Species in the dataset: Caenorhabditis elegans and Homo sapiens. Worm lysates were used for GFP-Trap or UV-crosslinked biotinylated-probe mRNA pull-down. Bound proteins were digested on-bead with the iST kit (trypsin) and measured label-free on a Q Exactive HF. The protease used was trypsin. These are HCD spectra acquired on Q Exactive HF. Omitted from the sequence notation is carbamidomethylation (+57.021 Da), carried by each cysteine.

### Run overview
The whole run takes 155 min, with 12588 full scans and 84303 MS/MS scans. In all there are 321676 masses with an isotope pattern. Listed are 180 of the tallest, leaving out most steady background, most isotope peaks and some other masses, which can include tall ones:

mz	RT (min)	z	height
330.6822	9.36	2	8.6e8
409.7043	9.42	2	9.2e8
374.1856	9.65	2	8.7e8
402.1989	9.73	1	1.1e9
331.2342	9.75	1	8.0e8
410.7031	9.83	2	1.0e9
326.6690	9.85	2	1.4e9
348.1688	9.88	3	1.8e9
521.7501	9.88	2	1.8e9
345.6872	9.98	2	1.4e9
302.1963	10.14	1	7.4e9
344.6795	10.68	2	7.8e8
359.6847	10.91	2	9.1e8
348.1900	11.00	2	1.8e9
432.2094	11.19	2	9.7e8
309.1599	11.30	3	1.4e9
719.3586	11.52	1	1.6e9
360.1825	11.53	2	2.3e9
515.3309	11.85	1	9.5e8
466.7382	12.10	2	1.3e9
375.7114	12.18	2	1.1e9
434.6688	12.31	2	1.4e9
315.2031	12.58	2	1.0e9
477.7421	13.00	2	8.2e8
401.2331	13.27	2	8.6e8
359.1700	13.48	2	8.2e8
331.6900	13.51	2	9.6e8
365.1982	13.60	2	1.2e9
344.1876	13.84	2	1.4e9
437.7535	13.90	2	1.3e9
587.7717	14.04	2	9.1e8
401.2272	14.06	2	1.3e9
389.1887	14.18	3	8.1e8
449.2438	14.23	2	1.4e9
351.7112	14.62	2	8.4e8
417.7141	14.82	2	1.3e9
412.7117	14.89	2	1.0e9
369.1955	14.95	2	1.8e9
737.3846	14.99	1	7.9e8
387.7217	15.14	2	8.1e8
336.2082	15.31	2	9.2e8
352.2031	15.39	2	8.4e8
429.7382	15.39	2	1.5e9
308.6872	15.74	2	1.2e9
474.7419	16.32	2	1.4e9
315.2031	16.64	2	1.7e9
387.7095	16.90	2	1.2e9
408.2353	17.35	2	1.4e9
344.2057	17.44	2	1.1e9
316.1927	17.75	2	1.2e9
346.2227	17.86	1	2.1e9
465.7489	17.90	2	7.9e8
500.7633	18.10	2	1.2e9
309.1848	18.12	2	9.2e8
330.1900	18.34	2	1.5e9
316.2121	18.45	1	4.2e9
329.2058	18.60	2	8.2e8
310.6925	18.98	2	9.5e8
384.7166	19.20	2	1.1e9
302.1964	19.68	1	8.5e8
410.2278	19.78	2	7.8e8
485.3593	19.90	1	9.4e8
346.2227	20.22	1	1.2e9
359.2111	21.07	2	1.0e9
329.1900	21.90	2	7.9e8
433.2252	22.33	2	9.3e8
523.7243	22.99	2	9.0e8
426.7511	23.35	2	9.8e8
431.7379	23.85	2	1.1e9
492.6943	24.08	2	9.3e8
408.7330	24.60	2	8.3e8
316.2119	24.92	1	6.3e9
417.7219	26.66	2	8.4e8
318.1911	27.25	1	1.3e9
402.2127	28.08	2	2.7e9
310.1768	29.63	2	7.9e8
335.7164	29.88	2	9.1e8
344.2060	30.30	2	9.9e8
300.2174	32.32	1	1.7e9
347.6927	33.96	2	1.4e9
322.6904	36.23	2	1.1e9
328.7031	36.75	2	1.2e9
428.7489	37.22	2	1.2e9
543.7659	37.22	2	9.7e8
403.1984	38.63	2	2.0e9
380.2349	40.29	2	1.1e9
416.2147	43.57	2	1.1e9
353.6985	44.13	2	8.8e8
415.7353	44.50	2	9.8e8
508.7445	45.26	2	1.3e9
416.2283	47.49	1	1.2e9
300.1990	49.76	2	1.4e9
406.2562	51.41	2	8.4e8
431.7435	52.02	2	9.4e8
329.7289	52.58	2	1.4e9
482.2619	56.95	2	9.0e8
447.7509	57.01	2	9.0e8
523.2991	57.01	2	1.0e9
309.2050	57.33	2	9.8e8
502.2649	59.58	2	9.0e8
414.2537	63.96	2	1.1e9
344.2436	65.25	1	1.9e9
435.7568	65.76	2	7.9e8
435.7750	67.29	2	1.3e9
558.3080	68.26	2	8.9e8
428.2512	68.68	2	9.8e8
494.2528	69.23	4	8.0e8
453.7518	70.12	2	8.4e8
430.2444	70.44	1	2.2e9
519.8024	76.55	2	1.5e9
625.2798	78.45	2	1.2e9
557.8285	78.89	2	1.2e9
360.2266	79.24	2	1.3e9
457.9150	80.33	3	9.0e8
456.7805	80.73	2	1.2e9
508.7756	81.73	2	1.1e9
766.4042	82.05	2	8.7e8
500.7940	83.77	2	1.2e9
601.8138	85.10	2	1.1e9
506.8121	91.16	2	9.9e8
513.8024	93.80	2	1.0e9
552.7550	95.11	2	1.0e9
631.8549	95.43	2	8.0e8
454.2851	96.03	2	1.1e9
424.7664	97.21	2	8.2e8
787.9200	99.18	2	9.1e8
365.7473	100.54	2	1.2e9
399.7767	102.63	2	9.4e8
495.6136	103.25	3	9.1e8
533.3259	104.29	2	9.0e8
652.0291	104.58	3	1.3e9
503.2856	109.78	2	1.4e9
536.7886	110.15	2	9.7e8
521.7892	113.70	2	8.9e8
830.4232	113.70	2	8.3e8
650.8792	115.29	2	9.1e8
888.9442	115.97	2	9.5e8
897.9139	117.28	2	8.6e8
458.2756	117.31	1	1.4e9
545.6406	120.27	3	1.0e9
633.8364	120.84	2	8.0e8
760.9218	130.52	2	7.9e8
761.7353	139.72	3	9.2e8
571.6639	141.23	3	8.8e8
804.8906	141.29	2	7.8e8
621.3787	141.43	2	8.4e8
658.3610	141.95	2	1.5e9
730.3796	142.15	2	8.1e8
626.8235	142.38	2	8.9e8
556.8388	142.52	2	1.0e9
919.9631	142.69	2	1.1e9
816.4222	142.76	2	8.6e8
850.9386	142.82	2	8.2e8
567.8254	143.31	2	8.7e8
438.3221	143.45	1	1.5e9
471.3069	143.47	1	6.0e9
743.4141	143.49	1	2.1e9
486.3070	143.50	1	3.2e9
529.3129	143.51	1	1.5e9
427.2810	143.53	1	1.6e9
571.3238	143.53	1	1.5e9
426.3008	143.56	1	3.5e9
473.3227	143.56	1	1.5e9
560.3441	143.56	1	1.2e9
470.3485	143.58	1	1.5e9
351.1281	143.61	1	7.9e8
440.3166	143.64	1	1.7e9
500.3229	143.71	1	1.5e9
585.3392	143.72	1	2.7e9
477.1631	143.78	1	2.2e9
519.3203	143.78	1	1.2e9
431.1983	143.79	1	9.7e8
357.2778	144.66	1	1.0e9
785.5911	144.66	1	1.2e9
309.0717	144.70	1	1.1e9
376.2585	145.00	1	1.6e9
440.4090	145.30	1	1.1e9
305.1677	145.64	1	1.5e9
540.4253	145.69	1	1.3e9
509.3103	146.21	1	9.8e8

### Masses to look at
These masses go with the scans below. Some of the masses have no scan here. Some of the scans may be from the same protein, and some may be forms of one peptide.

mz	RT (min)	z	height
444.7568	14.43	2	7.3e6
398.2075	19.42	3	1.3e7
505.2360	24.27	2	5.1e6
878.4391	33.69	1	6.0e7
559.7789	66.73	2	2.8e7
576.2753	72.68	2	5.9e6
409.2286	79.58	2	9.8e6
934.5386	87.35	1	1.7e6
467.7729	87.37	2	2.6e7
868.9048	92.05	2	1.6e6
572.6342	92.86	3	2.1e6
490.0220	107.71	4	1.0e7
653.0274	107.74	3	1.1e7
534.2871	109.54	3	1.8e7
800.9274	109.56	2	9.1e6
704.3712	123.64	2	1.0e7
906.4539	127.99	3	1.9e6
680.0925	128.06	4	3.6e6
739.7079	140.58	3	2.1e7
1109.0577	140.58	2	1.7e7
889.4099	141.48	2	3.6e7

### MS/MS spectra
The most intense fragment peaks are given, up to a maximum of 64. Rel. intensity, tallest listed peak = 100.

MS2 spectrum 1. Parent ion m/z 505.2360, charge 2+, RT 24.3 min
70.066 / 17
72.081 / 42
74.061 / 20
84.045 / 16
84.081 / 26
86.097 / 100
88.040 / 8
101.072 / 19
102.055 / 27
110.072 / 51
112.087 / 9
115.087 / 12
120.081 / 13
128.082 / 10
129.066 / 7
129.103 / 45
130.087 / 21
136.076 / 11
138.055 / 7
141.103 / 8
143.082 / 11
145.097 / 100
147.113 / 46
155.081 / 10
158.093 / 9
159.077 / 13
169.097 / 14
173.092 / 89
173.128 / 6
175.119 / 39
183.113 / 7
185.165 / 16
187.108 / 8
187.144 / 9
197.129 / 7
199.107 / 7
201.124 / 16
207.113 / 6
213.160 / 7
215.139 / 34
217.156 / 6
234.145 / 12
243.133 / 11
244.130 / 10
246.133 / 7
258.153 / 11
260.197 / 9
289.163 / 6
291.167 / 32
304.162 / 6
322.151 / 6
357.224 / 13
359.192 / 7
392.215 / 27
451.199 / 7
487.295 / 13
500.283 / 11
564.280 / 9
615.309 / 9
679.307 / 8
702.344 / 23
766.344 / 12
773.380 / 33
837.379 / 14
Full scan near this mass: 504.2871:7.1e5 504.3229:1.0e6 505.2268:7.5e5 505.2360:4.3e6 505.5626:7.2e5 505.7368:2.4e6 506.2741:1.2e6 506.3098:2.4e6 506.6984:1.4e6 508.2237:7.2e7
First choice: TAASDIEM[Oxidation]R
Confidence: 0.99
Protein: MFS domain-containing protein (hrg-14, H9G2Z4)
Fragment annotation:
70.066 / 17 unassigned
72.081 / 42 unassigned
74.061 / 20 a1
84.045 / 16 E-H2O immonium
84.081 / 26 unassigned
86.097 / 100 L/I immonium
88.040 / 8 D immonium
101.072 / 19 unassigned
102.055 / 27 E immonium
110.072 / 51 unassigned
112.087 / 9 R-NH3 immonium
115.087 / 12 unassigned
120.081 / 13 unassigned
128.082 / 10 unassigned
129.066 / 7 unassigned
129.103 / 45 unassigned
130.087 / 21 unassigned
136.076 / 11 unassigned
138.055 / 7 unassigned
141.103 / 8 unassigned
143.082 / 11 unassigned
145.097 / 100 a2
147.113 / 46 unassigned
155.081 / 10 b2-H2O
158.093 / 9 y1-NH3
159.077 / 13 unassigned
169.097 / 14 unassigned
173.092 / 89 b2
173.128 / 6 unassigned
175.119 / 39 y1
183.113 / 7 unassigned
185.165 / 16 unassigned
187.108 / 8 unassigned
187.144 / 9 unassigned
197.129 / 7 unassigned
199.107 / 7 unassigned
201.124 / 16 unassigned
207.113 / 6 unassigned
213.160 / 7 unassigned
215.139 / 34 unassigned
217.156 / 6 unassigned
234.145 / 12 unassigned
243.133 / 11 unassigned
244.130 / 10 b3
246.133 / 7 unassigned
258.153 / 11 unassigned
260.197 / 9 unassigned
289.163 / 6 unassigned
291.167 / 32 unassigned
304.162 / 6 unassigned
322.151 / 6 y2
357.224 / 13 unassigned
359.192 / 7 unassigned
392.215 / 27 unassigned
451.199 / 7 y3
487.295 / 13 unassigned
500.283 / 11 y4-CH4SO
564.280 / 9 y4
615.309 / 9 y5-CH4SO
679.307 / 8 y5
702.344 / 23 y6-CH4SO
766.344 / 12 y6
773.380 / 33 y7-CH4SO
837.379 / 14 y7

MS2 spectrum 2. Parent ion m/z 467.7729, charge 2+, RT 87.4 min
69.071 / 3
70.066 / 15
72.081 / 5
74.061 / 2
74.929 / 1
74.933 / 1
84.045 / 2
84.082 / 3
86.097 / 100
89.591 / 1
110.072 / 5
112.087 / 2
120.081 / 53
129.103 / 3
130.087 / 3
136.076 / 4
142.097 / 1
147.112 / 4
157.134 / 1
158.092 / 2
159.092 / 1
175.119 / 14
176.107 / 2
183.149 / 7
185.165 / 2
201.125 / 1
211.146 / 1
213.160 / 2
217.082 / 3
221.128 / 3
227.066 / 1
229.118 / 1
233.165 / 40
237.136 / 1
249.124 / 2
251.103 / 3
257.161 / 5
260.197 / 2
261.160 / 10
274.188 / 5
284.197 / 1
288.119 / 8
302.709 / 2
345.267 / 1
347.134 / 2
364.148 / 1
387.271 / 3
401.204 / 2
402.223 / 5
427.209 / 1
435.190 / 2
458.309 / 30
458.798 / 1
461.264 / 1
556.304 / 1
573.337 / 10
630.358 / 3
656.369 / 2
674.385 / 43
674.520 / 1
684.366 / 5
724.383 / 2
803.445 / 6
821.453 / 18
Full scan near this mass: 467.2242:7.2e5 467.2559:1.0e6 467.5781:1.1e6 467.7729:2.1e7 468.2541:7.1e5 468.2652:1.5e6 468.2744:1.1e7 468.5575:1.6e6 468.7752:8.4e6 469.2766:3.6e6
First choice: IFTDAIVR
Confidence: 0.99
Protein: Thioredoxin domain-containing protein (erp-44.1, Q304D5)
Fragment annotation:
69.071 / 3 unassigned
70.066 / 15 unassigned
72.081 / 5 V immonium
74.061 / 2 T immonium
74.929 / 1 unassigned
74.933 / 1 unassigned
84.045 / 2 unassigned
84.082 / 3 unassigned
86.097 / 100 L/I immonium
89.591 / 1 unassigned
110.072 / 5 unassigned
112.087 / 2 R-NH3 immonium
120.081 / 53 F immonium
129.103 / 3 unassigned
130.087 / 3 unassigned
136.076 / 4 unassigned
142.097 / 1 unassigned
147.112 / 4 unassigned
157.134 / 1 unassigned
158.092 / 2 y1-NH3
159.092 / 1 unassigned
175.119 / 14 y1
176.107 / 2 unassigned
183.149 / 7 unassigned
185.165 / 2 int IV-CO
201.125 / 1 unassigned
211.146 / 1 unassigned
213.160 / 2 int IV
217.082 / 3 int TD
221.128 / 3 int FT-CO
227.066 / 1 unassigned
229.118 / 1 unassigned
233.165 / 40 a2
237.136 / 1 unassigned
249.124 / 2 int FT
251.103 / 3 unassigned
257.161 / 5 y2-NH3
260.197 / 2 unassigned
261.160 / 10 b2
274.188 / 5 y2
284.197 / 1 int AIV
288.119 / 8 int TDA
302.709 / 2 unassigned
345.267 / 1 unassigned
347.134 / 2 unassigned
364.148 / 1 int FTD
387.271 / 3 y3
401.204 / 2 int TDAI
402.223 / 5 y7-H2O²⁺
427.209 / 1 unassigned
435.190 / 2 int FTDA
458.309 / 30 y4
458.798 / 1 unassigned
461.264 / 1 unassigned
556.304 / 1 unassigned
573.337 / 10 y5
630.358 / 3 unassigned
656.369 / 2 y6-H2O
674.385 / 43 y6
674.520 / 1 unassigned
684.366 / 5 unassigned
724.383 / 2 unassigned
803.445 / 6 y7-H2O
821.453 / 18 y7

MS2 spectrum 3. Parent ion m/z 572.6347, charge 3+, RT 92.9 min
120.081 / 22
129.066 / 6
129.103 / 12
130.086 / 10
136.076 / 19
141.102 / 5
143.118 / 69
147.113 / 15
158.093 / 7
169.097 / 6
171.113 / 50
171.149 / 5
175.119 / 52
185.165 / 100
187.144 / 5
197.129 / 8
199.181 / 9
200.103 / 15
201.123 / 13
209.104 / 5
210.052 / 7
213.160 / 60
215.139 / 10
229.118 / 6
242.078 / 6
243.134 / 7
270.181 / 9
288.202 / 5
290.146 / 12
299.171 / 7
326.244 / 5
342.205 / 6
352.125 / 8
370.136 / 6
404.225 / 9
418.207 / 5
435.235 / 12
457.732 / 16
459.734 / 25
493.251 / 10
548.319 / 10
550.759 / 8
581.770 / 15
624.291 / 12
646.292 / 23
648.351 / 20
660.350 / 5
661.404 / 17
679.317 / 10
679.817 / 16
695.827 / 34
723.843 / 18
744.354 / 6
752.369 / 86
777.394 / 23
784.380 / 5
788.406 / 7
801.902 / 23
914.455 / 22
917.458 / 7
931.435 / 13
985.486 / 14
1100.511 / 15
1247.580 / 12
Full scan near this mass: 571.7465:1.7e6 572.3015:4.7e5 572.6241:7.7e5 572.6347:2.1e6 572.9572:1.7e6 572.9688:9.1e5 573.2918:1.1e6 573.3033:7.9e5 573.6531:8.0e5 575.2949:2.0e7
First choice: IVLVEEDLERTEDR
Confidence: 0.99
Protein: Tropomyosin isoforms c/e (lev-11, Q27249)
Fragment annotation:
120.081 / 22 unassigned
129.066 / 6 unassigned
129.103 / 12 unassigned
130.086 / 10 unassigned
136.076 / 19 unassigned
141.102 / 5 unassigned
143.118 / 69 unassigned
147.113 / 15 unassigned
158.093 / 7 y1-NH3
169.097 / 6 unassigned
171.113 / 50 unassigned
171.149 / 5 unassigned
175.119 / 52 y1
185.165 / 100 a2
187.144 / 5 unassigned
197.129 / 8 unassigned
199.181 / 9 unassigned
200.103 / 15 unassigned
201.123 / 13 int VE-CO
209.104 / 5 unassigned
210.052 / 7 unassigned
213.160 / 60 b2
215.139 / 10 int LE-CO
229.118 / 6 int VE
242.078 / 6 unassigned
243.134 / 7 int LE
270.181 / 9 unassigned
288.202 / 5 unassigned
290.146 / 12 y2
299.171 / 7 unassigned
326.244 / 5 b3
342.205 / 6 int LVE
352.125 / 8 unassigned
370.136 / 6 unassigned
404.225 / 9 unassigned
418.207 / 5 unassigned
435.235 / 12 unassigned
457.732 / 16 unassigned
459.734 / 25 y7²⁺
493.251 / 10 unassigned
548.319 / 10 unassigned
550.759 / 8 unassigned
581.770 / 15 y9²⁺
624.291 / 12 unassigned
646.292 / 23 y10²⁺
648.351 / 20 unassigned
660.350 / 5 unassigned
661.404 / 17 unassigned
679.317 / 10 unassigned
679.817 / 16 unassigned
695.827 / 34 y11²⁺
723.843 / 18 unassigned
744.354 / 6 unassigned
752.369 / 86 y12²⁺
777.394 / 23 unassigned
784.380 / 5 unassigned
788.406 / 7 unassigned
801.902 / 23 y13²⁺
914.455 / 22 unassigned
917.458 / 7 unassigned
931.435 / 13 unassigned
985.486 / 14 unassigned
1100.511 / 15 unassigned
1247.580 / 12 unassigned
Another precursor seems to contribute: AVVAQFDAHEMITQR, 3+, precursor 572.62. Ions: b2 171.113; b3 270.181; y3 404.225; y5 648.351; y6 777.394; y7 914.455; y8 985.486; y9 1100.511; y10 1247.580

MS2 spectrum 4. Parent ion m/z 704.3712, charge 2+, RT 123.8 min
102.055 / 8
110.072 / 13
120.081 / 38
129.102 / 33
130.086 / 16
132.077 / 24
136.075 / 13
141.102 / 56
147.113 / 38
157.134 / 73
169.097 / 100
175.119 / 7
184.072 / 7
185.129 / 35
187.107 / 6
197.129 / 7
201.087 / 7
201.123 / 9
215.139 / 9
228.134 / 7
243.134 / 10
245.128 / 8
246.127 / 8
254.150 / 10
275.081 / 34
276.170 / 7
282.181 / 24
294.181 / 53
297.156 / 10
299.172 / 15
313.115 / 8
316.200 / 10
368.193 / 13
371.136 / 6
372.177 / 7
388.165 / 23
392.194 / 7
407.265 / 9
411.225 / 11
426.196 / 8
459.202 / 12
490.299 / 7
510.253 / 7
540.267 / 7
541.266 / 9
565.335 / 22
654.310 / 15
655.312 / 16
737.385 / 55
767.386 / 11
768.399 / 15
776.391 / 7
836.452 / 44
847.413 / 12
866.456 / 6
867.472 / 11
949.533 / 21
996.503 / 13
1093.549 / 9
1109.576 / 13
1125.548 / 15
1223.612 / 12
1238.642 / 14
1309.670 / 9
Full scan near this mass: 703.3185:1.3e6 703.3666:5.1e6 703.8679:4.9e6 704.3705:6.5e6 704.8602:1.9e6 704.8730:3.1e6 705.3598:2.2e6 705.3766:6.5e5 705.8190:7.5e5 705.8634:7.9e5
First choice: AINCLVGDGTIFK
Confidence: 0.99
Protein: Thioredoxin domain-containing protein (erp-44.1, Q304D5)
Fragment annotation:
102.055 / 8 unassigned
110.072 / 13 unassigned
120.081 / 38 F immonium
129.102 / 33 y1-H2O
130.086 / 16 y1-NH3
132.077 / 24 unassigned
136.075 / 13 unassigned
141.102 / 56 unassigned
147.113 / 38 y1
157.134 / 73 a2
169.097 / 100 unassigned
175.119 / 7 unassigned
184.072 / 7 unassigned
185.129 / 35 b2
187.107 / 6 unassigned
197.129 / 7 int TI-H2O
201.087 / 7 unassigned
201.123 / 9 unassigned
215.139 / 9 int TI
228.134 / 7 int IN
243.134 / 10 unassigned
245.128 / 8 unassigned
246.127 / 8 unassigned
254.150 / 10 unassigned
275.081 / 34 int NC
276.170 / 7 y2-H2O
282.181 / 24 unassigned
294.181 / 53 y2
297.156 / 10 unassigned
299.172 / 15 b3
313.115 / 8 unassigned
316.200 / 10 unassigned
368.193 / 13 unassigned
371.136 / 6 unassigned
372.177 / 7 unassigned
388.165 / 23 int INC
392.194 / 7 unassigned
407.265 / 9 y3
411.225 / 11 unassigned
426.196 / 8 unassigned
459.202 / 12 b4
490.299 / 7 y4-H2O
510.253 / 7 unassigned
540.267 / 7 unassigned
541.266 / 9 unassigned
565.335 / 22 y5
654.310 / 15 unassigned
655.312 / 16 unassigned
737.385 / 55 y7
767.386 / 11 unassigned
768.399 / 15 unassigned
776.391 / 7 unassigned
836.452 / 44 y8
847.413 / 12 unassigned
866.456 / 6 unassigned
867.472 / 11 unassigned
949.533 / 21 y9
996.503 / 13 unassigned
1093.549 / 9 unassigned
1109.576 / 13 y10
1125.548 / 15 unassigned
1223.612 / 12 y11
1238.642 / 14 unassigned
1309.670 / 9 unassigned

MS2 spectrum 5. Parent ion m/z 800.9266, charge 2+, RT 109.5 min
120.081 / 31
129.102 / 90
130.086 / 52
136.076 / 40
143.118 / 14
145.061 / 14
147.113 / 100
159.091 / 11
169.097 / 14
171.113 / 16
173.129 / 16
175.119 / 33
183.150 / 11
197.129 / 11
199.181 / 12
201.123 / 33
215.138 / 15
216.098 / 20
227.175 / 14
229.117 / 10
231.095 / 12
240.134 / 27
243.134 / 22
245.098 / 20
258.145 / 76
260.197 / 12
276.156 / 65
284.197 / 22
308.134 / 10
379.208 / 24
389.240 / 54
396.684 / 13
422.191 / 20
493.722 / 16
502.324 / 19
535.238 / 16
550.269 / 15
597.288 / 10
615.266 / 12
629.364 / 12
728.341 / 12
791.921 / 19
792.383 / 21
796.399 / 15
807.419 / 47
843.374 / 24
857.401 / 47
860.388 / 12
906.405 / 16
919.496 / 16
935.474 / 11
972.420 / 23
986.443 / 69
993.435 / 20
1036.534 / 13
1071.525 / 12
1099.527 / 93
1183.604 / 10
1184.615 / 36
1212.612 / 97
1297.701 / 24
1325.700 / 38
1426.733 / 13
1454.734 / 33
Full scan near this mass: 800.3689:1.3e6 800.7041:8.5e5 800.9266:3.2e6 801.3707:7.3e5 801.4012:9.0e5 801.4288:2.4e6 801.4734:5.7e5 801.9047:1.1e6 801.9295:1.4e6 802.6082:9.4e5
First choice: EVDRLEDELLLEK
Confidence: 0.99
Protein: Tropomyosin isoforms c/e (lev-11, Q27249)
Fragment annotation:
120.081 / 31 unassigned
129.102 / 90 y1-H2O
130.086 / 52 y1-NH3
136.076 / 40 unassigned
143.118 / 14 unassigned
145.061 / 14 unassigned
147.113 / 100 y1
159.091 / 11 unassigned
169.097 / 14 unassigned
171.113 / 16 unassigned
173.129 / 16 unassigned
175.119 / 33 unassigned
183.150 / 11 unassigned
197.129 / 11 unassigned
199.181 / 12 int LL-CO
201.123 / 33 a2
215.138 / 15 int LE-CO
216.098 / 20 unassigned
227.175 / 14 int LL
229.117 / 10 b2
231.095 / 12 unassigned
240.134 / 27 unassigned
243.134 / 22 int LE
245.098 / 20 unassigned
258.145 / 76 y2-H2O
260.197 / 12 unassigned
276.156 / 65 y2
284.197 / 22 unassigned
308.134 / 10 unassigned
379.208 / 24 unassigned
389.240 / 54 y3
396.684 / 13 unassigned
422.191 / 20 unassigned
493.722 / 16 b8²⁺
502.324 / 19 y4
535.238 / 16 unassigned
550.269 / 15 b9²⁺
597.288 / 10 unassigned
615.266 / 12 unassigned
629.364 / 12 unassigned
728.341 / 12 unassigned
791.921 / 19 prec-H2O²⁺
792.383 / 21 unassigned
796.399 / 15 unassigned
807.419 / 47 unassigned
843.374 / 24 unassigned
857.401 / 47 b7
860.388 / 12 unassigned
906.405 / 16 unassigned
919.496 / 16 unassigned
935.474 / 11 unassigned
972.420 / 23 unassigned
986.443 / 69 b8
993.435 / 20 unassigned
1036.534 / 13 unassigned
1071.525 / 12 a9
1099.527 / 93 b9
1183.604 / 10 unassigned
1184.615 / 36 a10
1212.612 / 97 b10
1297.701 / 24 a11
1325.700 / 38 b11
1426.733 / 13 unassigned
1454.734 / 33 b12

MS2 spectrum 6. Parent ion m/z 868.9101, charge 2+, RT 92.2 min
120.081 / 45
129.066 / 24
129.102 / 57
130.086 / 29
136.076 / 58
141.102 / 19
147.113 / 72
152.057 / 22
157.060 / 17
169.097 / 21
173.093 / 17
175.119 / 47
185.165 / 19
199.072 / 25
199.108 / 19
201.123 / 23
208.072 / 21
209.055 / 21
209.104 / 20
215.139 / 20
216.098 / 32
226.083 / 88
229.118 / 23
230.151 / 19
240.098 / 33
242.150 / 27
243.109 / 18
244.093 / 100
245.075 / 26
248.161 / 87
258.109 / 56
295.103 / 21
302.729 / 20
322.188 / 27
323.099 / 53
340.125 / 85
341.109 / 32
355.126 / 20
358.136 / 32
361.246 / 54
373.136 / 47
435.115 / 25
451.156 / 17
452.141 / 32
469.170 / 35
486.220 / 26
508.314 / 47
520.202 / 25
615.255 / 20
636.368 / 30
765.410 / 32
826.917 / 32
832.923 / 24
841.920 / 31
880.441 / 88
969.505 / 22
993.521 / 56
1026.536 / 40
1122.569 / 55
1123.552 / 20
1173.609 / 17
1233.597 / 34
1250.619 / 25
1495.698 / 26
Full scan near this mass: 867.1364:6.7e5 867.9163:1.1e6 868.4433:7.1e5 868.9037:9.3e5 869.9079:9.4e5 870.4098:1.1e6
First choice: ENNEQEIDEQFLTK
Confidence: 0.90
Protein: GOST seven transmembrane domain-containing protein (C15H9.5, Q18024)
Fragment annotation:
120.081 / 45 F immonium
129.066 / 24 unassigned
129.102 / 57 y1-H2O
130.086 / 29 y1-NH3
136.076 / 58 unassigned
141.102 / 19 unassigned
147.113 / 72 y1
152.057 / 22 unassigned
157.060 / 17 unassigned
169.097 / 21 unassigned
173.093 / 17 unassigned
175.119 / 47 unassigned
185.165 / 19 unassigned
199.072 / 25 unassigned
199.108 / 19 unassigned
201.123 / 23 int ID-CO
208.072 / 21 unassigned
209.055 / 21 unassigned
209.104 / 20 unassigned
215.139 / 20 int LT
216.098 / 32 a2
226.083 / 88 b2-H2O
229.118 / 23 int ID
230.151 / 19 y2-H2O
240.098 / 33 int EQ-H2O
242.150 / 27 unassigned
243.109 / 18 unassigned
244.093 / 100 b2
245.075 / 26 int DE
248.161 / 87 y2
258.109 / 56 int EQ
295.103 / 21 unassigned
302.729 / 20 unassigned
322.188 / 27 unassigned
323.099 / 53 unassigned
340.125 / 85 b3-H2O
341.109 / 32 b3-NH3
355.126 / 20 int DEQ-H2O
358.136 / 32 b3
361.246 / 54 y3
373.136 / 47 int DEQ
435.115 / 25 unassigned
451.156 / 17 unassigned
452.141 / 32 unassigned
469.170 / 35 b4-H2O
486.220 / 26 int QEID
508.314 / 47 y4
520.202 / 25 int DEQF
615.255 / 20 unassigned
636.368 / 30 y5
765.410 / 32 y6
826.917 / 32 unassigned
832.923 / 24 unassigned
841.920 / 31 unassigned
880.441 / 88 y7
969.505 / 22 unassigned
993.521 / 56 y8
1026.536 / 40 unassigned
1122.569 / 55 y9
1123.552 / 20 unassigned
1173.609 / 17 unassigned
1233.597 / 34 y10-NH3
1250.619 / 25 y10
1495.698 / 26 unassigned

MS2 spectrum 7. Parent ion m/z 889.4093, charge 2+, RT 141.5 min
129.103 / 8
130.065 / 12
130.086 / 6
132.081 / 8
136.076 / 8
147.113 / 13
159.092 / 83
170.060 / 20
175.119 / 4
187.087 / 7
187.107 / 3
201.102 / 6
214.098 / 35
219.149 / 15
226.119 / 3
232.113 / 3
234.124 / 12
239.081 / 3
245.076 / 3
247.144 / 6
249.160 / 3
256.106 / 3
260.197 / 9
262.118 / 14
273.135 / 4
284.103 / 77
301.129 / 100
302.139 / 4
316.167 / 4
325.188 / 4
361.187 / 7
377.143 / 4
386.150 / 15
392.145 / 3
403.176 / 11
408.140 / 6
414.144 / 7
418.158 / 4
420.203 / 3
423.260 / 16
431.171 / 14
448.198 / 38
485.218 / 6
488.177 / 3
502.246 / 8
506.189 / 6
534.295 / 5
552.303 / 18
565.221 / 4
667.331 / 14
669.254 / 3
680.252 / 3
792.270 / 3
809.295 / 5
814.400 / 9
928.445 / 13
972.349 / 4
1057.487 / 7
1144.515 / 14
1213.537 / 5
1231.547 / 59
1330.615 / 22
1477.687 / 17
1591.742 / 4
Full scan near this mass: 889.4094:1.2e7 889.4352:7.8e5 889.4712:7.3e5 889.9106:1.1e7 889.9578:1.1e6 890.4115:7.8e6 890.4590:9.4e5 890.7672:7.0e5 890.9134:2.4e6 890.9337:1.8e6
First choice: WNFVSSENFDEYLK
Confidence: 0.99
Protein: Fatty acid-binding protein homolog 9 (lbp-9, Q965W1)
Fragment annotation:
129.103 / 8 y1-H2O
130.065 / 12 unassigned
130.086 / 6 y1-NH3
132.081 / 8 unassigned
136.076 / 8 Y immonium
147.113 / 13 y1
159.092 / 83 W immonium
170.060 / 20 unassigned
175.119 / 4 unassigned
187.087 / 7 unassigned
187.107 / 3 int VS
201.102 / 6 unassigned
214.098 / 35 unassigned
219.149 / 15 int FV-CO
226.119 / 3 unassigned
232.113 / 3 unassigned
234.124 / 12 int NF-CO
239.081 / 3 unassigned
245.076 / 3 int DE
247.144 / 6 int FV
249.160 / 3 unassigned
256.106 / 3 unassigned
260.197 / 9 y2
262.118 / 14 int NF
273.135 / 4 a2
284.103 / 77 b2-NH3
301.129 / 100 b2
302.139 / 4 unassigned
316.167 / 4 unassigned
325.188 / 4 unassigned
361.187 / 7 int NFV
377.143 / 4 int NFD
386.150 / 15 unassigned
392.145 / 3 int FDE
403.176 / 11 unassigned
408.140 / 6 int DEY
414.144 / 7 unassigned
418.158 / 4 int SSEN
420.203 / 3 a3
423.260 / 16 y3
431.171 / 14 b3-NH3
448.198 / 38 b3
485.218 / 6 unassigned
488.177 / 3 unassigned
502.246 / 8 unassigned
506.189 / 6 int ENFD
534.295 / 5 y4-H2O
552.303 / 18 y4
565.221 / 4 unassigned
667.331 / 14 y5
669.254 / 3 unassigned
680.252 / 3 unassigned
792.270 / 3 unassigned
809.295 / 5 unassigned
814.400 / 9 y6
928.445 / 13 y7
972.349 / 4 unassigned
1057.487 / 7 y8
1144.515 / 14 y9
1213.537 / 5 y10-H2O
1231.547 / 59 y10
1330.615 / 22 y11
1477.687 / 17 y12
1591.742 / 4 y13

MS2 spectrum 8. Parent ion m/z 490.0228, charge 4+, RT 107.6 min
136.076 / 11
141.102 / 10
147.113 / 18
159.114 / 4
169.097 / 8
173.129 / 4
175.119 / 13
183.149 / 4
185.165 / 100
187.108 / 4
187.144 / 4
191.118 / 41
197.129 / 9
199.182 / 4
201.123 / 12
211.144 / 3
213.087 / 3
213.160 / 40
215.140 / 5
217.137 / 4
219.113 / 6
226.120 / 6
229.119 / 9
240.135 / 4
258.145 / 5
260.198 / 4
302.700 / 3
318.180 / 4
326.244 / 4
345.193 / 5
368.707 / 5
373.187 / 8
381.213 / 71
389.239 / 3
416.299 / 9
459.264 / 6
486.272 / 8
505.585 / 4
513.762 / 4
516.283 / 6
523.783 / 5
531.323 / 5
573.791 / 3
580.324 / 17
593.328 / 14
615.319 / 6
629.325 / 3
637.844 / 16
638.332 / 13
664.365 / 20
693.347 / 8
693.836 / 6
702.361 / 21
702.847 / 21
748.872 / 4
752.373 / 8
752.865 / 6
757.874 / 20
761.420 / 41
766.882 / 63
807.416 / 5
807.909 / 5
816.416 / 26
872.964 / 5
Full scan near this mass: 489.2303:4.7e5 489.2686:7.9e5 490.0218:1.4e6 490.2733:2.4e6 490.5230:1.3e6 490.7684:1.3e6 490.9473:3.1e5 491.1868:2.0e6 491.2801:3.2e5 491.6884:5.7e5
Relative to scan 3, this peptide measures about 241.18 Da heavier. The peaks in common include that scan's b2 and b3. Moved by the same mass, divided by the ion's charge: that scan's y1 to 416.299 (y3 here), y2 to 531.323 (y4 here), y7²⁺ to 580.324 (y9²⁺ here), y9²⁺ to 702.361 (y11²⁺ here), y10²⁺ to 766.882 (y12²⁺ here).
First choice: IVLVEEDLERTEDRLK
Confidence: 0.99
Protein: Tropomyosin isoforms c/e (lev-11, Q27249)
Fragment annotation:
136.076 / 11 unassigned
141.102 / 10 unassigned
147.113 / 18 y1
159.114 / 4 unassigned
169.097 / 8 unassigned
173.129 / 4 unassigned
175.119 / 13 unassigned
183.149 / 4 unassigned
185.165 / 100 a2
187.108 / 4 unassigned
187.144 / 4 unassigned
191.118 / 41 unassigned
197.129 / 9 unassigned
199.182 / 4 unassigned
201.123 / 12 int VE-CO
211.144 / 3 unassigned
213.087 / 3 unassigned
213.160 / 40 b2
215.140 / 5 unassigned
217.137 / 4 unassigned
219.113 / 6 unassigned
226.120 / 6 unassigned
229.119 / 9 int VE
240.135 / 4 unassigned
258.145 / 5 unassigned
260.198 / 4 y2
302.700 / 3 unassigned
318.180 / 4 unassigned
326.244 / 4 b3
345.193 / 5 unassigned
368.707 / 5 unassigned
373.187 / 8 unassigned
381.213 / 71 y6²⁺
389.239 / 3 unassigned
416.299 / 9 y3
459.264 / 6 y7²⁺
486.272 / 8 unassigned
505.585 / 4 unassigned
513.762 / 4 unassigned
516.283 / 6 unassigned
523.783 / 5 y8²⁺
531.323 / 5 y4
573.791 / 3 unassigned
580.324 / 17 y9²⁺
593.328 / 14 unassigned
615.319 / 6 unassigned
629.325 / 3 y10-NH3²⁺
637.844 / 16 y10²⁺
638.332 / 13 unassigned
664.365 / 20 unassigned
693.347 / 8 y11-H2O²⁺
693.836 / 6 y11-NH3²⁺
702.361 / 21 y11²⁺
702.847 / 21 unassigned
748.872 / 4 unassigned
752.373 / 8 unassigned
752.865 / 6 unassigned
757.874 / 20 y12-H2O²⁺
761.420 / 41 y6
766.882 / 63 y12²⁺
807.416 / 5 y13-H2O²⁺
807.909 / 5 y13-NH3²⁺
816.416 / 26 y13²⁺
872.964 / 5 y14²⁺

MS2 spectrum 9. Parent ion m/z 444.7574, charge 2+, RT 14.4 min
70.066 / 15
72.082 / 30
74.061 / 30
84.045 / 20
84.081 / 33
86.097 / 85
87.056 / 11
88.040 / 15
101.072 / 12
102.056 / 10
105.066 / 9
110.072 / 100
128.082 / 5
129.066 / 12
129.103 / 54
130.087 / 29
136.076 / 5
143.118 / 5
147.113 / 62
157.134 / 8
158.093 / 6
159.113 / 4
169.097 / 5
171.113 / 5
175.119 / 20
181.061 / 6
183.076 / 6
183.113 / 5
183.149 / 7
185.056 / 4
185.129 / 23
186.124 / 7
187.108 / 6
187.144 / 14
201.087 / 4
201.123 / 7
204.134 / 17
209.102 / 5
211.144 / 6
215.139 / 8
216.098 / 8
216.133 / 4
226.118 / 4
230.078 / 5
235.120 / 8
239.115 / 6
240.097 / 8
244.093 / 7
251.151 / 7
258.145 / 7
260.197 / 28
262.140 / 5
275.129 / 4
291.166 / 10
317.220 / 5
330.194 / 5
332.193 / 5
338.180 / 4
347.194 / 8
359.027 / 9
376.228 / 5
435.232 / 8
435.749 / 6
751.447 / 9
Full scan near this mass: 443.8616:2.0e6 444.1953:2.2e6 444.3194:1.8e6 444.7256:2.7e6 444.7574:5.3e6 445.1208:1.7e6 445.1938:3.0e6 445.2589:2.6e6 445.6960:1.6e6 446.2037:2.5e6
First choice: HPLSHLGK
Confidence: 0.99
Protein: Thioredoxin domain-containing protein (erp-44.1, Q304D5)
Fragment annotation:
70.066 / 15 P immonium
72.082 / 30 unassigned
74.061 / 30 unassigned
84.045 / 20 unassigned
84.081 / 33 K-NH3 immonium
86.097 / 85 L/I immonium
87.056 / 11 unassigned
88.040 / 15 unassigned
101.072 / 12 unassigned
102.056 / 10 unassigned
105.066 / 9 unassigned
110.072 / 100 H immonium
128.082 / 5 unassigned
129.066 / 12 unassigned
129.103 / 54 y1-H2O
130.087 / 29 y1-NH3
136.076 / 5 unassigned
143.118 / 5 int LG-CO
147.113 / 62 y1
157.134 / 8 unassigned
158.093 / 6 unassigned
159.113 / 4 unassigned
169.097 / 5 unassigned
171.113 / 5 int LG
175.119 / 20 unassigned
181.061 / 6 unassigned
183.076 / 6 unassigned
183.113 / 5 int LS-H2O
183.149 / 7 int PL-CO
185.056 / 4 unassigned
185.129 / 23 unassigned
186.124 / 7 y2-H2O
187.108 / 6 y2-NH3
187.144 / 14 unassigned
201.087 / 4 unassigned
201.123 / 7 int LS
204.134 / 17 y2
209.102 / 5 unassigned
211.144 / 6 int PL
215.139 / 8 unassigned
216.098 / 8 unassigned
216.133 / 4 unassigned
226.118 / 4 unassigned
230.078 / 5 unassigned
235.120 / 8 b2
239.115 / 6 unassigned
240.097 / 8 unassigned
244.093 / 7 unassigned
251.151 / 7 int HL
258.145 / 7 unassigned
260.197 / 28 unassigned
262.140 / 5 unassigned
275.129 / 4 unassigned
291.166 / 10 unassigned
317.220 / 5 y3
330.194 / 5 b3-H2O
332.193 / 5 unassigned
338.180 / 4 int LSH
347.194 / 8 unassigned
359.027 / 9 unassigned
376.228 / 5 y7²⁺
435.232 / 8 b4
435.749 / 6 prec-H2O²⁺
751.447 / 9 y7

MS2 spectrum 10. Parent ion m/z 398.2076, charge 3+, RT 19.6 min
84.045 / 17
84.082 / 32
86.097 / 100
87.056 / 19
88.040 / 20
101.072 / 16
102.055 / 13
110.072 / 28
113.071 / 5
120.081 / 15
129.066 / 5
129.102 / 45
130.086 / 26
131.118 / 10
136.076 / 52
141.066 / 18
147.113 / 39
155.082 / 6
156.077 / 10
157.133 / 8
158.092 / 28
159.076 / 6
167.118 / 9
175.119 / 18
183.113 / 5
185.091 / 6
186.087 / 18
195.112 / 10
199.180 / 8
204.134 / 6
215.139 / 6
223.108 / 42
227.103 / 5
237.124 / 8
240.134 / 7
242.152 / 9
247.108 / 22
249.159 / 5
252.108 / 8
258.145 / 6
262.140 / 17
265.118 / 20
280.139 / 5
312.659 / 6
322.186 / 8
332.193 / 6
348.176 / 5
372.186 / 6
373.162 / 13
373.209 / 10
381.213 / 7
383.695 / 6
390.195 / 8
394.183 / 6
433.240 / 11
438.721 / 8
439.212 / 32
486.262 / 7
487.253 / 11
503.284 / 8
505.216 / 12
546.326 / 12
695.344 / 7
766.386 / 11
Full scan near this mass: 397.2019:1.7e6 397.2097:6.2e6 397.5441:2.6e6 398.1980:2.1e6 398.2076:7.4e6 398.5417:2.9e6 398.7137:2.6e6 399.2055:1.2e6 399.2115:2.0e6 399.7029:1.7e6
First choice: NALQAAHNPEK
Confidence: 0.99
Protein: Thioredoxin domain-containing protein (erp-44.1, Q304D5)
Fragment annotation:
84.045 / 17 E-H2O immonium
84.082 / 32 K-NH3 immonium
86.097 / 100 L/I immonium
87.056 / 19 a1
88.040 / 20 unassigned
101.072 / 16 Q immonium
102.055 / 13 E immonium
110.072 / 28 H immonium
113.071 / 5 unassigned
120.081 / 15 unassigned
129.066 / 5 unassigned
129.102 / 45 y1-H2O
130.086 / 26 y1-NH3
131.118 / 10 unassigned
136.076 / 52 unassigned
141.066 / 18 unassigned
147.113 / 39 y1
155.082 / 6 unassigned
156.077 / 10 unassigned
157.133 / 8 unassigned
158.092 / 28 a2
159.076 / 6 unassigned
167.118 / 9 unassigned
175.119 / 18 unassigned
183.113 / 5 unassigned
185.091 / 6 unassigned
186.087 / 18 b2
195.112 / 10 unassigned
199.180 / 8 unassigned
204.134 / 6 unassigned
215.139 / 6 unassigned
223.108 / 42 unassigned
227.103 / 5 unassigned
237.124 / 8 unassigned
240.134 / 7 unassigned
242.152 / 9 unassigned
247.108 / 22 unassigned
249.159 / 5 unassigned
252.108 / 8 unassigned
258.145 / 6 y2-H2O
262.140 / 17 unassigned
265.118 / 20 unassigned
280.139 / 5 int AAH
312.659 / 6 y5²⁺
322.186 / 8 unassigned
332.193 / 6 unassigned
348.176 / 5 y6²⁺
372.186 / 6 unassigned
373.162 / 13 unassigned
373.209 / 10 y3
381.213 / 7 unassigned
383.695 / 6 y7²⁺
390.195 / 8 unassigned
394.183 / 6 int AAHN
433.240 / 11 unassigned
438.721 / 8 y8-H2O²⁺
439.212 / 32 y8-NH3²⁺
486.262 / 7 unassigned
487.253 / 11 y4
503.284 / 8 unassigned
505.216 / 12 unassigned
546.326 / 12 unassigned
695.344 / 7 y6
766.386 / 11 y7

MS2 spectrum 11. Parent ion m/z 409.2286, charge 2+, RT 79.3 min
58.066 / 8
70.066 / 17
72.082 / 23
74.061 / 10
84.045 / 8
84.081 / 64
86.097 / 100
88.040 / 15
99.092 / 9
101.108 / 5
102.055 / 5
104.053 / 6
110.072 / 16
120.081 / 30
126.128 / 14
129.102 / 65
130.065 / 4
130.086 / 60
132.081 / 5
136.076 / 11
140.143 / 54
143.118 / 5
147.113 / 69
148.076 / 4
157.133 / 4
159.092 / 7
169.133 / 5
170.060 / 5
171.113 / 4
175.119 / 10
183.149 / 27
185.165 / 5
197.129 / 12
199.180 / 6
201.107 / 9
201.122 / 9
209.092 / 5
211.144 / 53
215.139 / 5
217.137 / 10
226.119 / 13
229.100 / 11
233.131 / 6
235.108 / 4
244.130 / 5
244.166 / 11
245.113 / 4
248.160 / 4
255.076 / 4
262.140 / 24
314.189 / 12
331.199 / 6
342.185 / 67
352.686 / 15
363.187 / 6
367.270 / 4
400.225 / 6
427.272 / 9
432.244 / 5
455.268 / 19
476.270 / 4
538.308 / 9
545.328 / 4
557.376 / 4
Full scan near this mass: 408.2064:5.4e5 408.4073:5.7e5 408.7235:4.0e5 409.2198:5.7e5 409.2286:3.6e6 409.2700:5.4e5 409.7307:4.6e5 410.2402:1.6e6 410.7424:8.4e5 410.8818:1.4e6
First choice: IPFPTDK
Confidence: 0.98
Protein: Transcription factor NF-E2 45 kDa subunit (NFE2, Q16621, Homo sapiens)
Fragment annotation:
58.066 / 8 unassigned
70.066 / 17 P immonium
72.082 / 23 unassigned
74.061 / 10 T immonium
84.045 / 8 unassigned
84.081 / 64 K-NH3 immonium
86.097 / 100 L/I immonium
88.040 / 15 D immonium
99.092 / 9 unassigned
101.108 / 5 K immonium
102.055 / 5 unassigned
104.053 / 6 unassigned
110.072 / 16 unassigned
120.081 / 30 F immonium
126.128 / 14 unassigned
129.102 / 65 y1-H2O
130.065 / 4 unassigned
130.086 / 60 y1-NH3
132.081 / 5 unassigned
136.076 / 11 unassigned
140.143 / 54 unassigned
143.118 / 5 unassigned
147.113 / 69 y1
148.076 / 4 unassigned
157.133 / 4 unassigned
159.092 / 7 unassigned
169.133 / 5 unassigned
170.060 / 5 unassigned
171.113 / 4 unassigned
175.119 / 10 unassigned
183.149 / 27 a2
185.165 / 5 unassigned
197.129 / 12 unassigned
199.180 / 6 unassigned
201.107 / 9 unassigned
201.122 / 9 unassigned
209.092 / 5 unassigned
211.144 / 53 b2
215.139 / 5 unassigned
217.137 / 10 unassigned
226.119 / 13 unassigned
229.100 / 11 unassigned
233.131 / 6 unassigned
235.108 / 4 unassigned
244.130 / 5 y2-H2O
244.166 / 11 unassigned
245.113 / 4 y2-NH3
248.160 / 4 unassigned
255.076 / 4 unassigned
262.140 / 24 y2
314.189 / 12 unassigned
331.199 / 6 unassigned
342.185 / 67 unassigned
352.686 / 15 y6²⁺
363.187 / 6 y3
367.270 / 4 unassigned
400.225 / 6 prec-H2O²⁺
427.272 / 9 a4
432.244 / 5 unassigned
455.268 / 19 b4
476.270 / 4 unassigned
538.308 / 9 b5-H2O
545.328 / 4 unassigned
557.376 / 4 unassigned

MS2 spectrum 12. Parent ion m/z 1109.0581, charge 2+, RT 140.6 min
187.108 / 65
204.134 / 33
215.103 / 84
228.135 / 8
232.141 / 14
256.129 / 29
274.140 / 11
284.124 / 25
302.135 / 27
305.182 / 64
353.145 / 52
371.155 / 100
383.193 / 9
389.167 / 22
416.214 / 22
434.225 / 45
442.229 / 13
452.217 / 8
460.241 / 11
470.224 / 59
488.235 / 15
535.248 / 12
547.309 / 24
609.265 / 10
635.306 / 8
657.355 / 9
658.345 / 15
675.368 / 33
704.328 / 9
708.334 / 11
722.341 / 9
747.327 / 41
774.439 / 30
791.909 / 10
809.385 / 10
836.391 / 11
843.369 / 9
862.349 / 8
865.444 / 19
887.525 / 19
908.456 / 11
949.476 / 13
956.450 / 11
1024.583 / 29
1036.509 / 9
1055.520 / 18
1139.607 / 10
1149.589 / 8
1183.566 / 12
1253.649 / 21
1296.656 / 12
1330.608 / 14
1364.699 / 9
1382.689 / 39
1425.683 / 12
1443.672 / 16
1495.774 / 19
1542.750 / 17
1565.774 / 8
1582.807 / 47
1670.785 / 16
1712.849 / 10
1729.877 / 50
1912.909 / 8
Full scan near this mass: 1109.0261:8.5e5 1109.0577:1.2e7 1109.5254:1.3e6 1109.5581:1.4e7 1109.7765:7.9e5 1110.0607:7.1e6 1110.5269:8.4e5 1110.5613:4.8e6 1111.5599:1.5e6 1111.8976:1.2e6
First choice: DVSSVFSIENDHLVQIETGK
Confidence: 0.99
Protein: Fatty acid-binding protein homolog 9 (lbp-9, Q965W1)
Fragment annotation:
187.108 / 65 a2
204.134 / 33 y2
215.103 / 84 b2
228.135 / 8 int VQ
232.141 / 14 unassigned
256.129 / 29 unassigned
274.140 / 11 a3
284.124 / 25 b3-H2O
302.135 / 27 b3
305.182 / 64 y3
353.145 / 52 unassigned
371.155 / 100 b4-H2O
383.193 / 9 unassigned
389.167 / 22 b4
416.214 / 22 y4-H2O
434.225 / 45 y4
442.229 / 13 unassigned
452.217 / 8 unassigned
460.241 / 11 a5
470.224 / 59 b5-H2O
488.235 / 15 b5
535.248 / 12 unassigned
547.309 / 24 y5
609.265 / 10 unassigned
635.306 / 8 b6
657.355 / 9 y6-H2O
658.345 / 15 y6-NH3
675.368 / 33 y6
704.328 / 9 b7-H2O
708.334 / 11 unassigned
722.341 / 9 b7
747.327 / 41 unassigned
774.439 / 30 y7
791.909 / 10 y14²⁺
809.385 / 10 unassigned
836.391 / 11 unassigned
843.369 / 9 unassigned
862.349 / 8 unassigned
865.444 / 19 y15²⁺
887.525 / 19 y8
908.456 / 11 unassigned
949.476 / 13 unassigned
956.450 / 11 unassigned
1024.583 / 29 y9
1036.509 / 9 unassigned
1055.520 / 18 unassigned
1139.607 / 10 y10
1149.589 / 8 unassigned
1183.566 / 12 unassigned
1253.649 / 21 y11
1296.656 / 12 unassigned
1330.608 / 14 unassigned
1364.699 / 9 unassigned
1382.689 / 39 y12
1425.683 / 12 unassigned
1443.672 / 16 b13
1495.774 / 19 y13
1542.750 / 17 b14
1565.774 / 8 y14-NH3
1582.807 / 47 y14
1670.785 / 16 unassigned
1712.849 / 10 y15-NH3
1729.877 / 50 y15
1912.909 / 8 unassigned

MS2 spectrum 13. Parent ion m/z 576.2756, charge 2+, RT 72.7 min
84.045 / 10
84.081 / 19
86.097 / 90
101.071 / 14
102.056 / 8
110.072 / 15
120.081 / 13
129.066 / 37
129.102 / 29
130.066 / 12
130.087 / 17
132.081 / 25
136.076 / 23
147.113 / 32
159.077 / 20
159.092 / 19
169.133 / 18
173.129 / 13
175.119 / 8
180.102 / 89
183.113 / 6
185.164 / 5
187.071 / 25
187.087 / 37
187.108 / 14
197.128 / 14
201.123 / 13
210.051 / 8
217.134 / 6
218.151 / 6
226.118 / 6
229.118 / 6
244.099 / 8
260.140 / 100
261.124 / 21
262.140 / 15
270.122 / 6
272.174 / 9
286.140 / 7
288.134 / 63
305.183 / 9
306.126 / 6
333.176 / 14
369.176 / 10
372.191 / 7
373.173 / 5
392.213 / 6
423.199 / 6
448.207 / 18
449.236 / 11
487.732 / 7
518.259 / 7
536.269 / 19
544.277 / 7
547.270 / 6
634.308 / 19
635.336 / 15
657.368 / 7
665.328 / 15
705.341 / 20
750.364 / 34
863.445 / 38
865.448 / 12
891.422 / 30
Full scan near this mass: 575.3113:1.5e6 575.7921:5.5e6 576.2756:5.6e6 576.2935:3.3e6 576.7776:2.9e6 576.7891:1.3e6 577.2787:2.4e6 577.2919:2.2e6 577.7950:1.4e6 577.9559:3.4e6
First choice: IM[Oxidation]WASVDADK
Confidence: 0.99
Protein: Thioredoxin domain-containing protein (erp-44.1, Q304D5)
Fragment annotation:
84.045 / 10 unassigned
84.081 / 19 K-NH3 immonium
86.097 / 90 L/I immonium
101.071 / 14 unassigned
102.056 / 8 unassigned
110.072 / 15 unassigned
120.081 / 13 unassigned
129.066 / 37 unassigned
129.102 / 29 y1-H2O
130.066 / 12 unassigned
130.087 / 17 y1-NH3
132.081 / 25 unassigned
136.076 / 23 unassigned
147.113 / 32 y1
159.077 / 20 unassigned
159.092 / 19 W immonium
169.133 / 18 unassigned
173.129 / 13 unassigned
175.119 / 8 unassigned
180.102 / 89 unassigned
183.113 / 6 unassigned
185.164 / 5 unassigned
187.071 / 25 unassigned
187.087 / 37 unassigned
187.108 / 14 unassigned
197.128 / 14 b2-CH4SO
201.123 / 13 unassigned
210.051 / 8 unassigned
217.134 / 6 unassigned
218.151 / 6 unassigned
226.118 / 6 unassigned
229.118 / 6 unassigned
244.099 / 8 unassigned
260.140 / 100 unassigned
261.124 / 21 b2
262.140 / 15 y2
270.122 / 6 unassigned
272.174 / 9 unassigned
286.140 / 7 int VDA
288.134 / 63 unassigned
305.183 / 9 unassigned
306.126 / 6 unassigned
333.176 / 14 y3
369.176 / 10 unassigned
372.191 / 7 unassigned
373.173 / 5 int ASVD
392.213 / 6 unassigned
423.199 / 6 unassigned
448.207 / 18 y4
449.236 / 11 unassigned
487.732 / 7 unassigned
518.259 / 7 unassigned
536.269 / 19 unassigned
544.277 / 7 prec-CH4SO²⁺
547.270 / 6 y5
634.308 / 19 y6
635.336 / 15 unassigned
657.368 / 7 unassigned
665.328 / 15 unassigned
705.341 / 20 y7
750.364 / 34 unassigned
863.445 / 38 unassigned
865.448 / 12 unassigned
891.422 / 30 y8
Another precursor seems to contribute: TWIDVSGSSAK, 2+, precursor 575.79. Ions: y2 218.151; b2 288.134; y3 305.183; y4 392.213; y5 449.236; y6 536.269; y7 635.336; y8 750.364; y9 863.445

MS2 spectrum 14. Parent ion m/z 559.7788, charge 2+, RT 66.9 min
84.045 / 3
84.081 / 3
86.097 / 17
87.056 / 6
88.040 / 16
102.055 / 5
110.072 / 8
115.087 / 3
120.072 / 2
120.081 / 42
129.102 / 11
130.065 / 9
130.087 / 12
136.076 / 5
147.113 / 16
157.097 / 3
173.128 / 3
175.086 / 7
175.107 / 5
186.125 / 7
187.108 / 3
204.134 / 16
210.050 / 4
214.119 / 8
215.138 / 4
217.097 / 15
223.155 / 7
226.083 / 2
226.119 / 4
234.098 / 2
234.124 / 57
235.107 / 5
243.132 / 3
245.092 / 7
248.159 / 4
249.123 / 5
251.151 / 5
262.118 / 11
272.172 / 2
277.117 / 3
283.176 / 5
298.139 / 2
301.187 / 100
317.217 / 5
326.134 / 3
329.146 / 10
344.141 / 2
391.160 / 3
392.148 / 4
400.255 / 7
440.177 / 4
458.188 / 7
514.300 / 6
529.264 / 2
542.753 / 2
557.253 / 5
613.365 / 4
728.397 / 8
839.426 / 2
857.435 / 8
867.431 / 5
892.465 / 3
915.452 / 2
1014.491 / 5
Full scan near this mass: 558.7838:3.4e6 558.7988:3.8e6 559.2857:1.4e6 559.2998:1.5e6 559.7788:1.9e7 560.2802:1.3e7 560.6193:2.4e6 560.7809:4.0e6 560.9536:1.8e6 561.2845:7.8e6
First choice: NFEDVNVPGK
Confidence: 0.99
Protein: Thioredoxin domain-containing protein (erp-44.1, Q304D5)
Fragment annotation:
84.045 / 3 E-H2O immonium
84.081 / 3 K-NH3 immonium
86.097 / 17 unassigned
87.056 / 6 a1
88.040 / 16 D immonium
102.055 / 5 E immonium
110.072 / 8 unassigned
115.087 / 3 unassigned
120.072 / 2 unassigned
120.081 / 42 F immonium
129.102 / 11 y1-H2O
130.065 / 9 unassigned
130.087 / 12 y1-NH3
136.076 / 5 unassigned
147.113 / 16 y1
157.097 / 3 unassigned
173.128 / 3 unassigned
175.086 / 7 unassigned
175.107 / 5 unassigned
186.125 / 7 y2-H2O
187.108 / 3 y2-NH3
204.134 / 16 y2
210.050 / 4 unassigned
214.119 / 8 int VN
215.138 / 4 unassigned
217.097 / 15 unassigned
223.155 / 7 unassigned
226.083 / 2 unassigned
226.119 / 4 unassigned
234.098 / 2 unassigned
234.124 / 57 a2
235.107 / 5 unassigned
243.132 / 3 unassigned
245.092 / 7 b2-NH3
248.159 / 4 unassigned
249.123 / 5 int FE-CO
251.151 / 5 unassigned
262.118 / 11 b2
272.172 / 2 unassigned
277.117 / 3 int FE
283.176 / 5 y3-H2O
298.139 / 2 unassigned
301.187 / 100 y3
317.217 / 5 unassigned
326.134 / 3 unassigned
329.146 / 10 int DVN
344.141 / 2 unassigned
391.160 / 3 b3
392.148 / 4 int FED
400.255 / 7 y4
440.177 / 4 unassigned
458.188 / 7 int EDVN
514.300 / 6 y5
529.264 / 2 unassigned
542.753 / 2 unassigned
557.253 / 5 unassigned
613.365 / 4 y6
728.397 / 8 y7
839.426 / 2 y8-H2O
857.435 / 8 y8
867.431 / 5 unassigned
892.465 / 3 unassigned
915.452 / 2 unassigned
1014.491 / 5 unassigned

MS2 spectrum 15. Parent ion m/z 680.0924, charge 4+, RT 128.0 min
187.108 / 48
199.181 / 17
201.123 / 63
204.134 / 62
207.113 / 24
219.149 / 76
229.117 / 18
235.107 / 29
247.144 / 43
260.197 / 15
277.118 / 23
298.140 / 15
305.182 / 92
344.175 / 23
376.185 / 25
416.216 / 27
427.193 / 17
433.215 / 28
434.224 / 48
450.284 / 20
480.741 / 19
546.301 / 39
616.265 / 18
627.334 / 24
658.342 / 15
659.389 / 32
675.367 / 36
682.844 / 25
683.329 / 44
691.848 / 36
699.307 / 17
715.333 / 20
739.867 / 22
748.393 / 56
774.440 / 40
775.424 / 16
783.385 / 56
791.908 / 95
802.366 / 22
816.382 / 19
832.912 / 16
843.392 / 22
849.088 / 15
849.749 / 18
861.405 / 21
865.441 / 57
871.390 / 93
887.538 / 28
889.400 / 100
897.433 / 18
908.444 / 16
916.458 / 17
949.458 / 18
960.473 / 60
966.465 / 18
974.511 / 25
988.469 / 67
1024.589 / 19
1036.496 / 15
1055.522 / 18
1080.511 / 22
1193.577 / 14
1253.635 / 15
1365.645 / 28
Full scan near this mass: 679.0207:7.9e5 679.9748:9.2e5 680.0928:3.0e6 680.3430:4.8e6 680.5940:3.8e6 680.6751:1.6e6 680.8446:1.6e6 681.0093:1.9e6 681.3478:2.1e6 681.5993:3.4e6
Relative to scan 12, the neutral mass is about 500.24 Da heavier. The peaks in common include scan 12's y2, y3, y4, y6, y7, y11, y14²⁺ and y15²⁺. Moved by the same mass: scan 12's b2 to 715.333 (b7 here), b3 to 802.366 (b8 here), b4 to 889.400 (b9 here), b5 to 988.469 (b10 here).
First choice: TADGRDVSSVFSIENDHLVQIETGK
Confidence: 0.99
Protein: Fatty acid-binding protein homolog 9 (lbp-9, Q965W1)
Fragment annotation:
187.108 / 48 y2-NH3
199.181 / 17 unassigned
201.123 / 63 int SI
204.134 / 62 y2
207.113 / 24 int FS-CO
219.149 / 76 int VF-CO
229.117 / 18 unassigned
235.107 / 29 int FS
247.144 / 43 int VF
260.197 / 15 unassigned
277.118 / 23 unassigned
298.140 / 15 unassigned
305.182 / 92 y3
344.175 / 23 unassigned
376.185 / 25 unassigned
416.216 / 27 y4-H2O
427.193 / 17 unassigned
433.215 / 28 unassigned
434.224 / 48 y4
450.284 / 20 unassigned
480.741 / 19 unassigned
546.301 / 39 unassigned
616.265 / 18 b6
627.334 / 24 y11²⁺
658.342 / 15 y6-NH3
659.389 / 32 unassigned
675.367 / 36 y6
682.844 / 25 y12-H2O²⁺
683.329 / 44 y12-NH3²⁺
691.848 / 36 y12²⁺
699.307 / 17 unassigned
715.333 / 20 b7
739.867 / 22 unassigned
748.393 / 56 y13²⁺
774.440 / 40 y7
775.424 / 16 unassigned
783.385 / 56 y14-NH3²⁺
791.908 / 95 y14²⁺
802.366 / 22 b8
816.382 / 19 unassigned
832.912 / 16 unassigned
843.392 / 22 unassigned
849.088 / 15 y23³⁺
849.749 / 18 unassigned
861.405 / 21 a9
865.441 / 57 y15²⁺
871.390 / 93 b9-H2O
887.538 / 28 unassigned
889.400 / 100 b9
897.433 / 18 unassigned
908.444 / 16 unassigned
916.458 / 17 unassigned
949.458 / 18 unassigned
960.473 / 60 a10
966.465 / 18 unassigned
974.511 / 25 unassigned
988.469 / 67 b10
1024.589 / 19 unassigned
1036.496 / 15 unassigned
1055.522 / 18 unassigned
1080.511 / 22 unassigned
1193.577 / 14 unassigned
1253.635 / 15 y11
1365.645 / 28 unassigned

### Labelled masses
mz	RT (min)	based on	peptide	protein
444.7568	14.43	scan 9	HPLSHLGK	erp-44.1
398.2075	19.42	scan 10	NALQAAHNPEK	erp-44.1
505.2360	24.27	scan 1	TAASDIEM[Oxidation]R	hrg-14
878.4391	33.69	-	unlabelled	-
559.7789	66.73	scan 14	NFEDVNVPGK	erp-44.1
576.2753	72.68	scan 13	IM[Oxidation]WASVDADK	erp-44.1
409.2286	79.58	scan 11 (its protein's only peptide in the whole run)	IPFPTDK	NFE2 (rests on one peptide)
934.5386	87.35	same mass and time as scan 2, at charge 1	IFTDAIVR	erp-44.1
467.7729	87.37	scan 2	IFTDAIVR	erp-44.1
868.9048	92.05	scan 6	ENNEQEIDEQFLTK	C15H9.5
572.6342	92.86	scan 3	IVLVEEDLERTEDR	lev-11
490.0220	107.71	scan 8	IVLVEEDLERTEDRLK	lev-11
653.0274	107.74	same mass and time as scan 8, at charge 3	IVLVEEDLERTEDRLK	lev-11
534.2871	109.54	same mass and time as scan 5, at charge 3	EVDRLEDELLLEK	lev-11
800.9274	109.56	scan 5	EVDRLEDELLLEK	lev-11
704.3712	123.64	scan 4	AINCLVGDGTIFK	erp-44.1
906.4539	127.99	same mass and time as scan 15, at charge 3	TADGRDVSSVFSIENDHLVQIETGK	lbp-9
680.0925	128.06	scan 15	TADGRDVSSVFSIENDHLVQIETGK	lbp-9
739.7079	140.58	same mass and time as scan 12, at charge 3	DVSSVFSIENDHLVQIETGK	lbp-9
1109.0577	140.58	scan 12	DVSSVFSIENDHLVQIETGK	lbp-9
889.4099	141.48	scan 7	WNFVSSENFDEYLK	lbp-9

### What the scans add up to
- Scans 2, 4, 9, 10, 13 and 14: 6 peptides of Thioredoxin domain-containing protein (erp-44.1, Q304D5). These scans cover residues 89-98, 155-165, 289-296, 304-324 and 345-354 of its 411 residues.
- Scans 3, 5 and 8: 3 peptides of Tropomyosin isoforms c/e (lev-11, Q27249). These scans cover residues 64-79 and 224-236 of its 256 residues.
- Scans 7, 12 and 15: 3 peptides of Fatty acid-binding protein homolog 9 (lbp-9, Q965W1). These scans cover residues 26-39 and 92-116 of its 152 residues.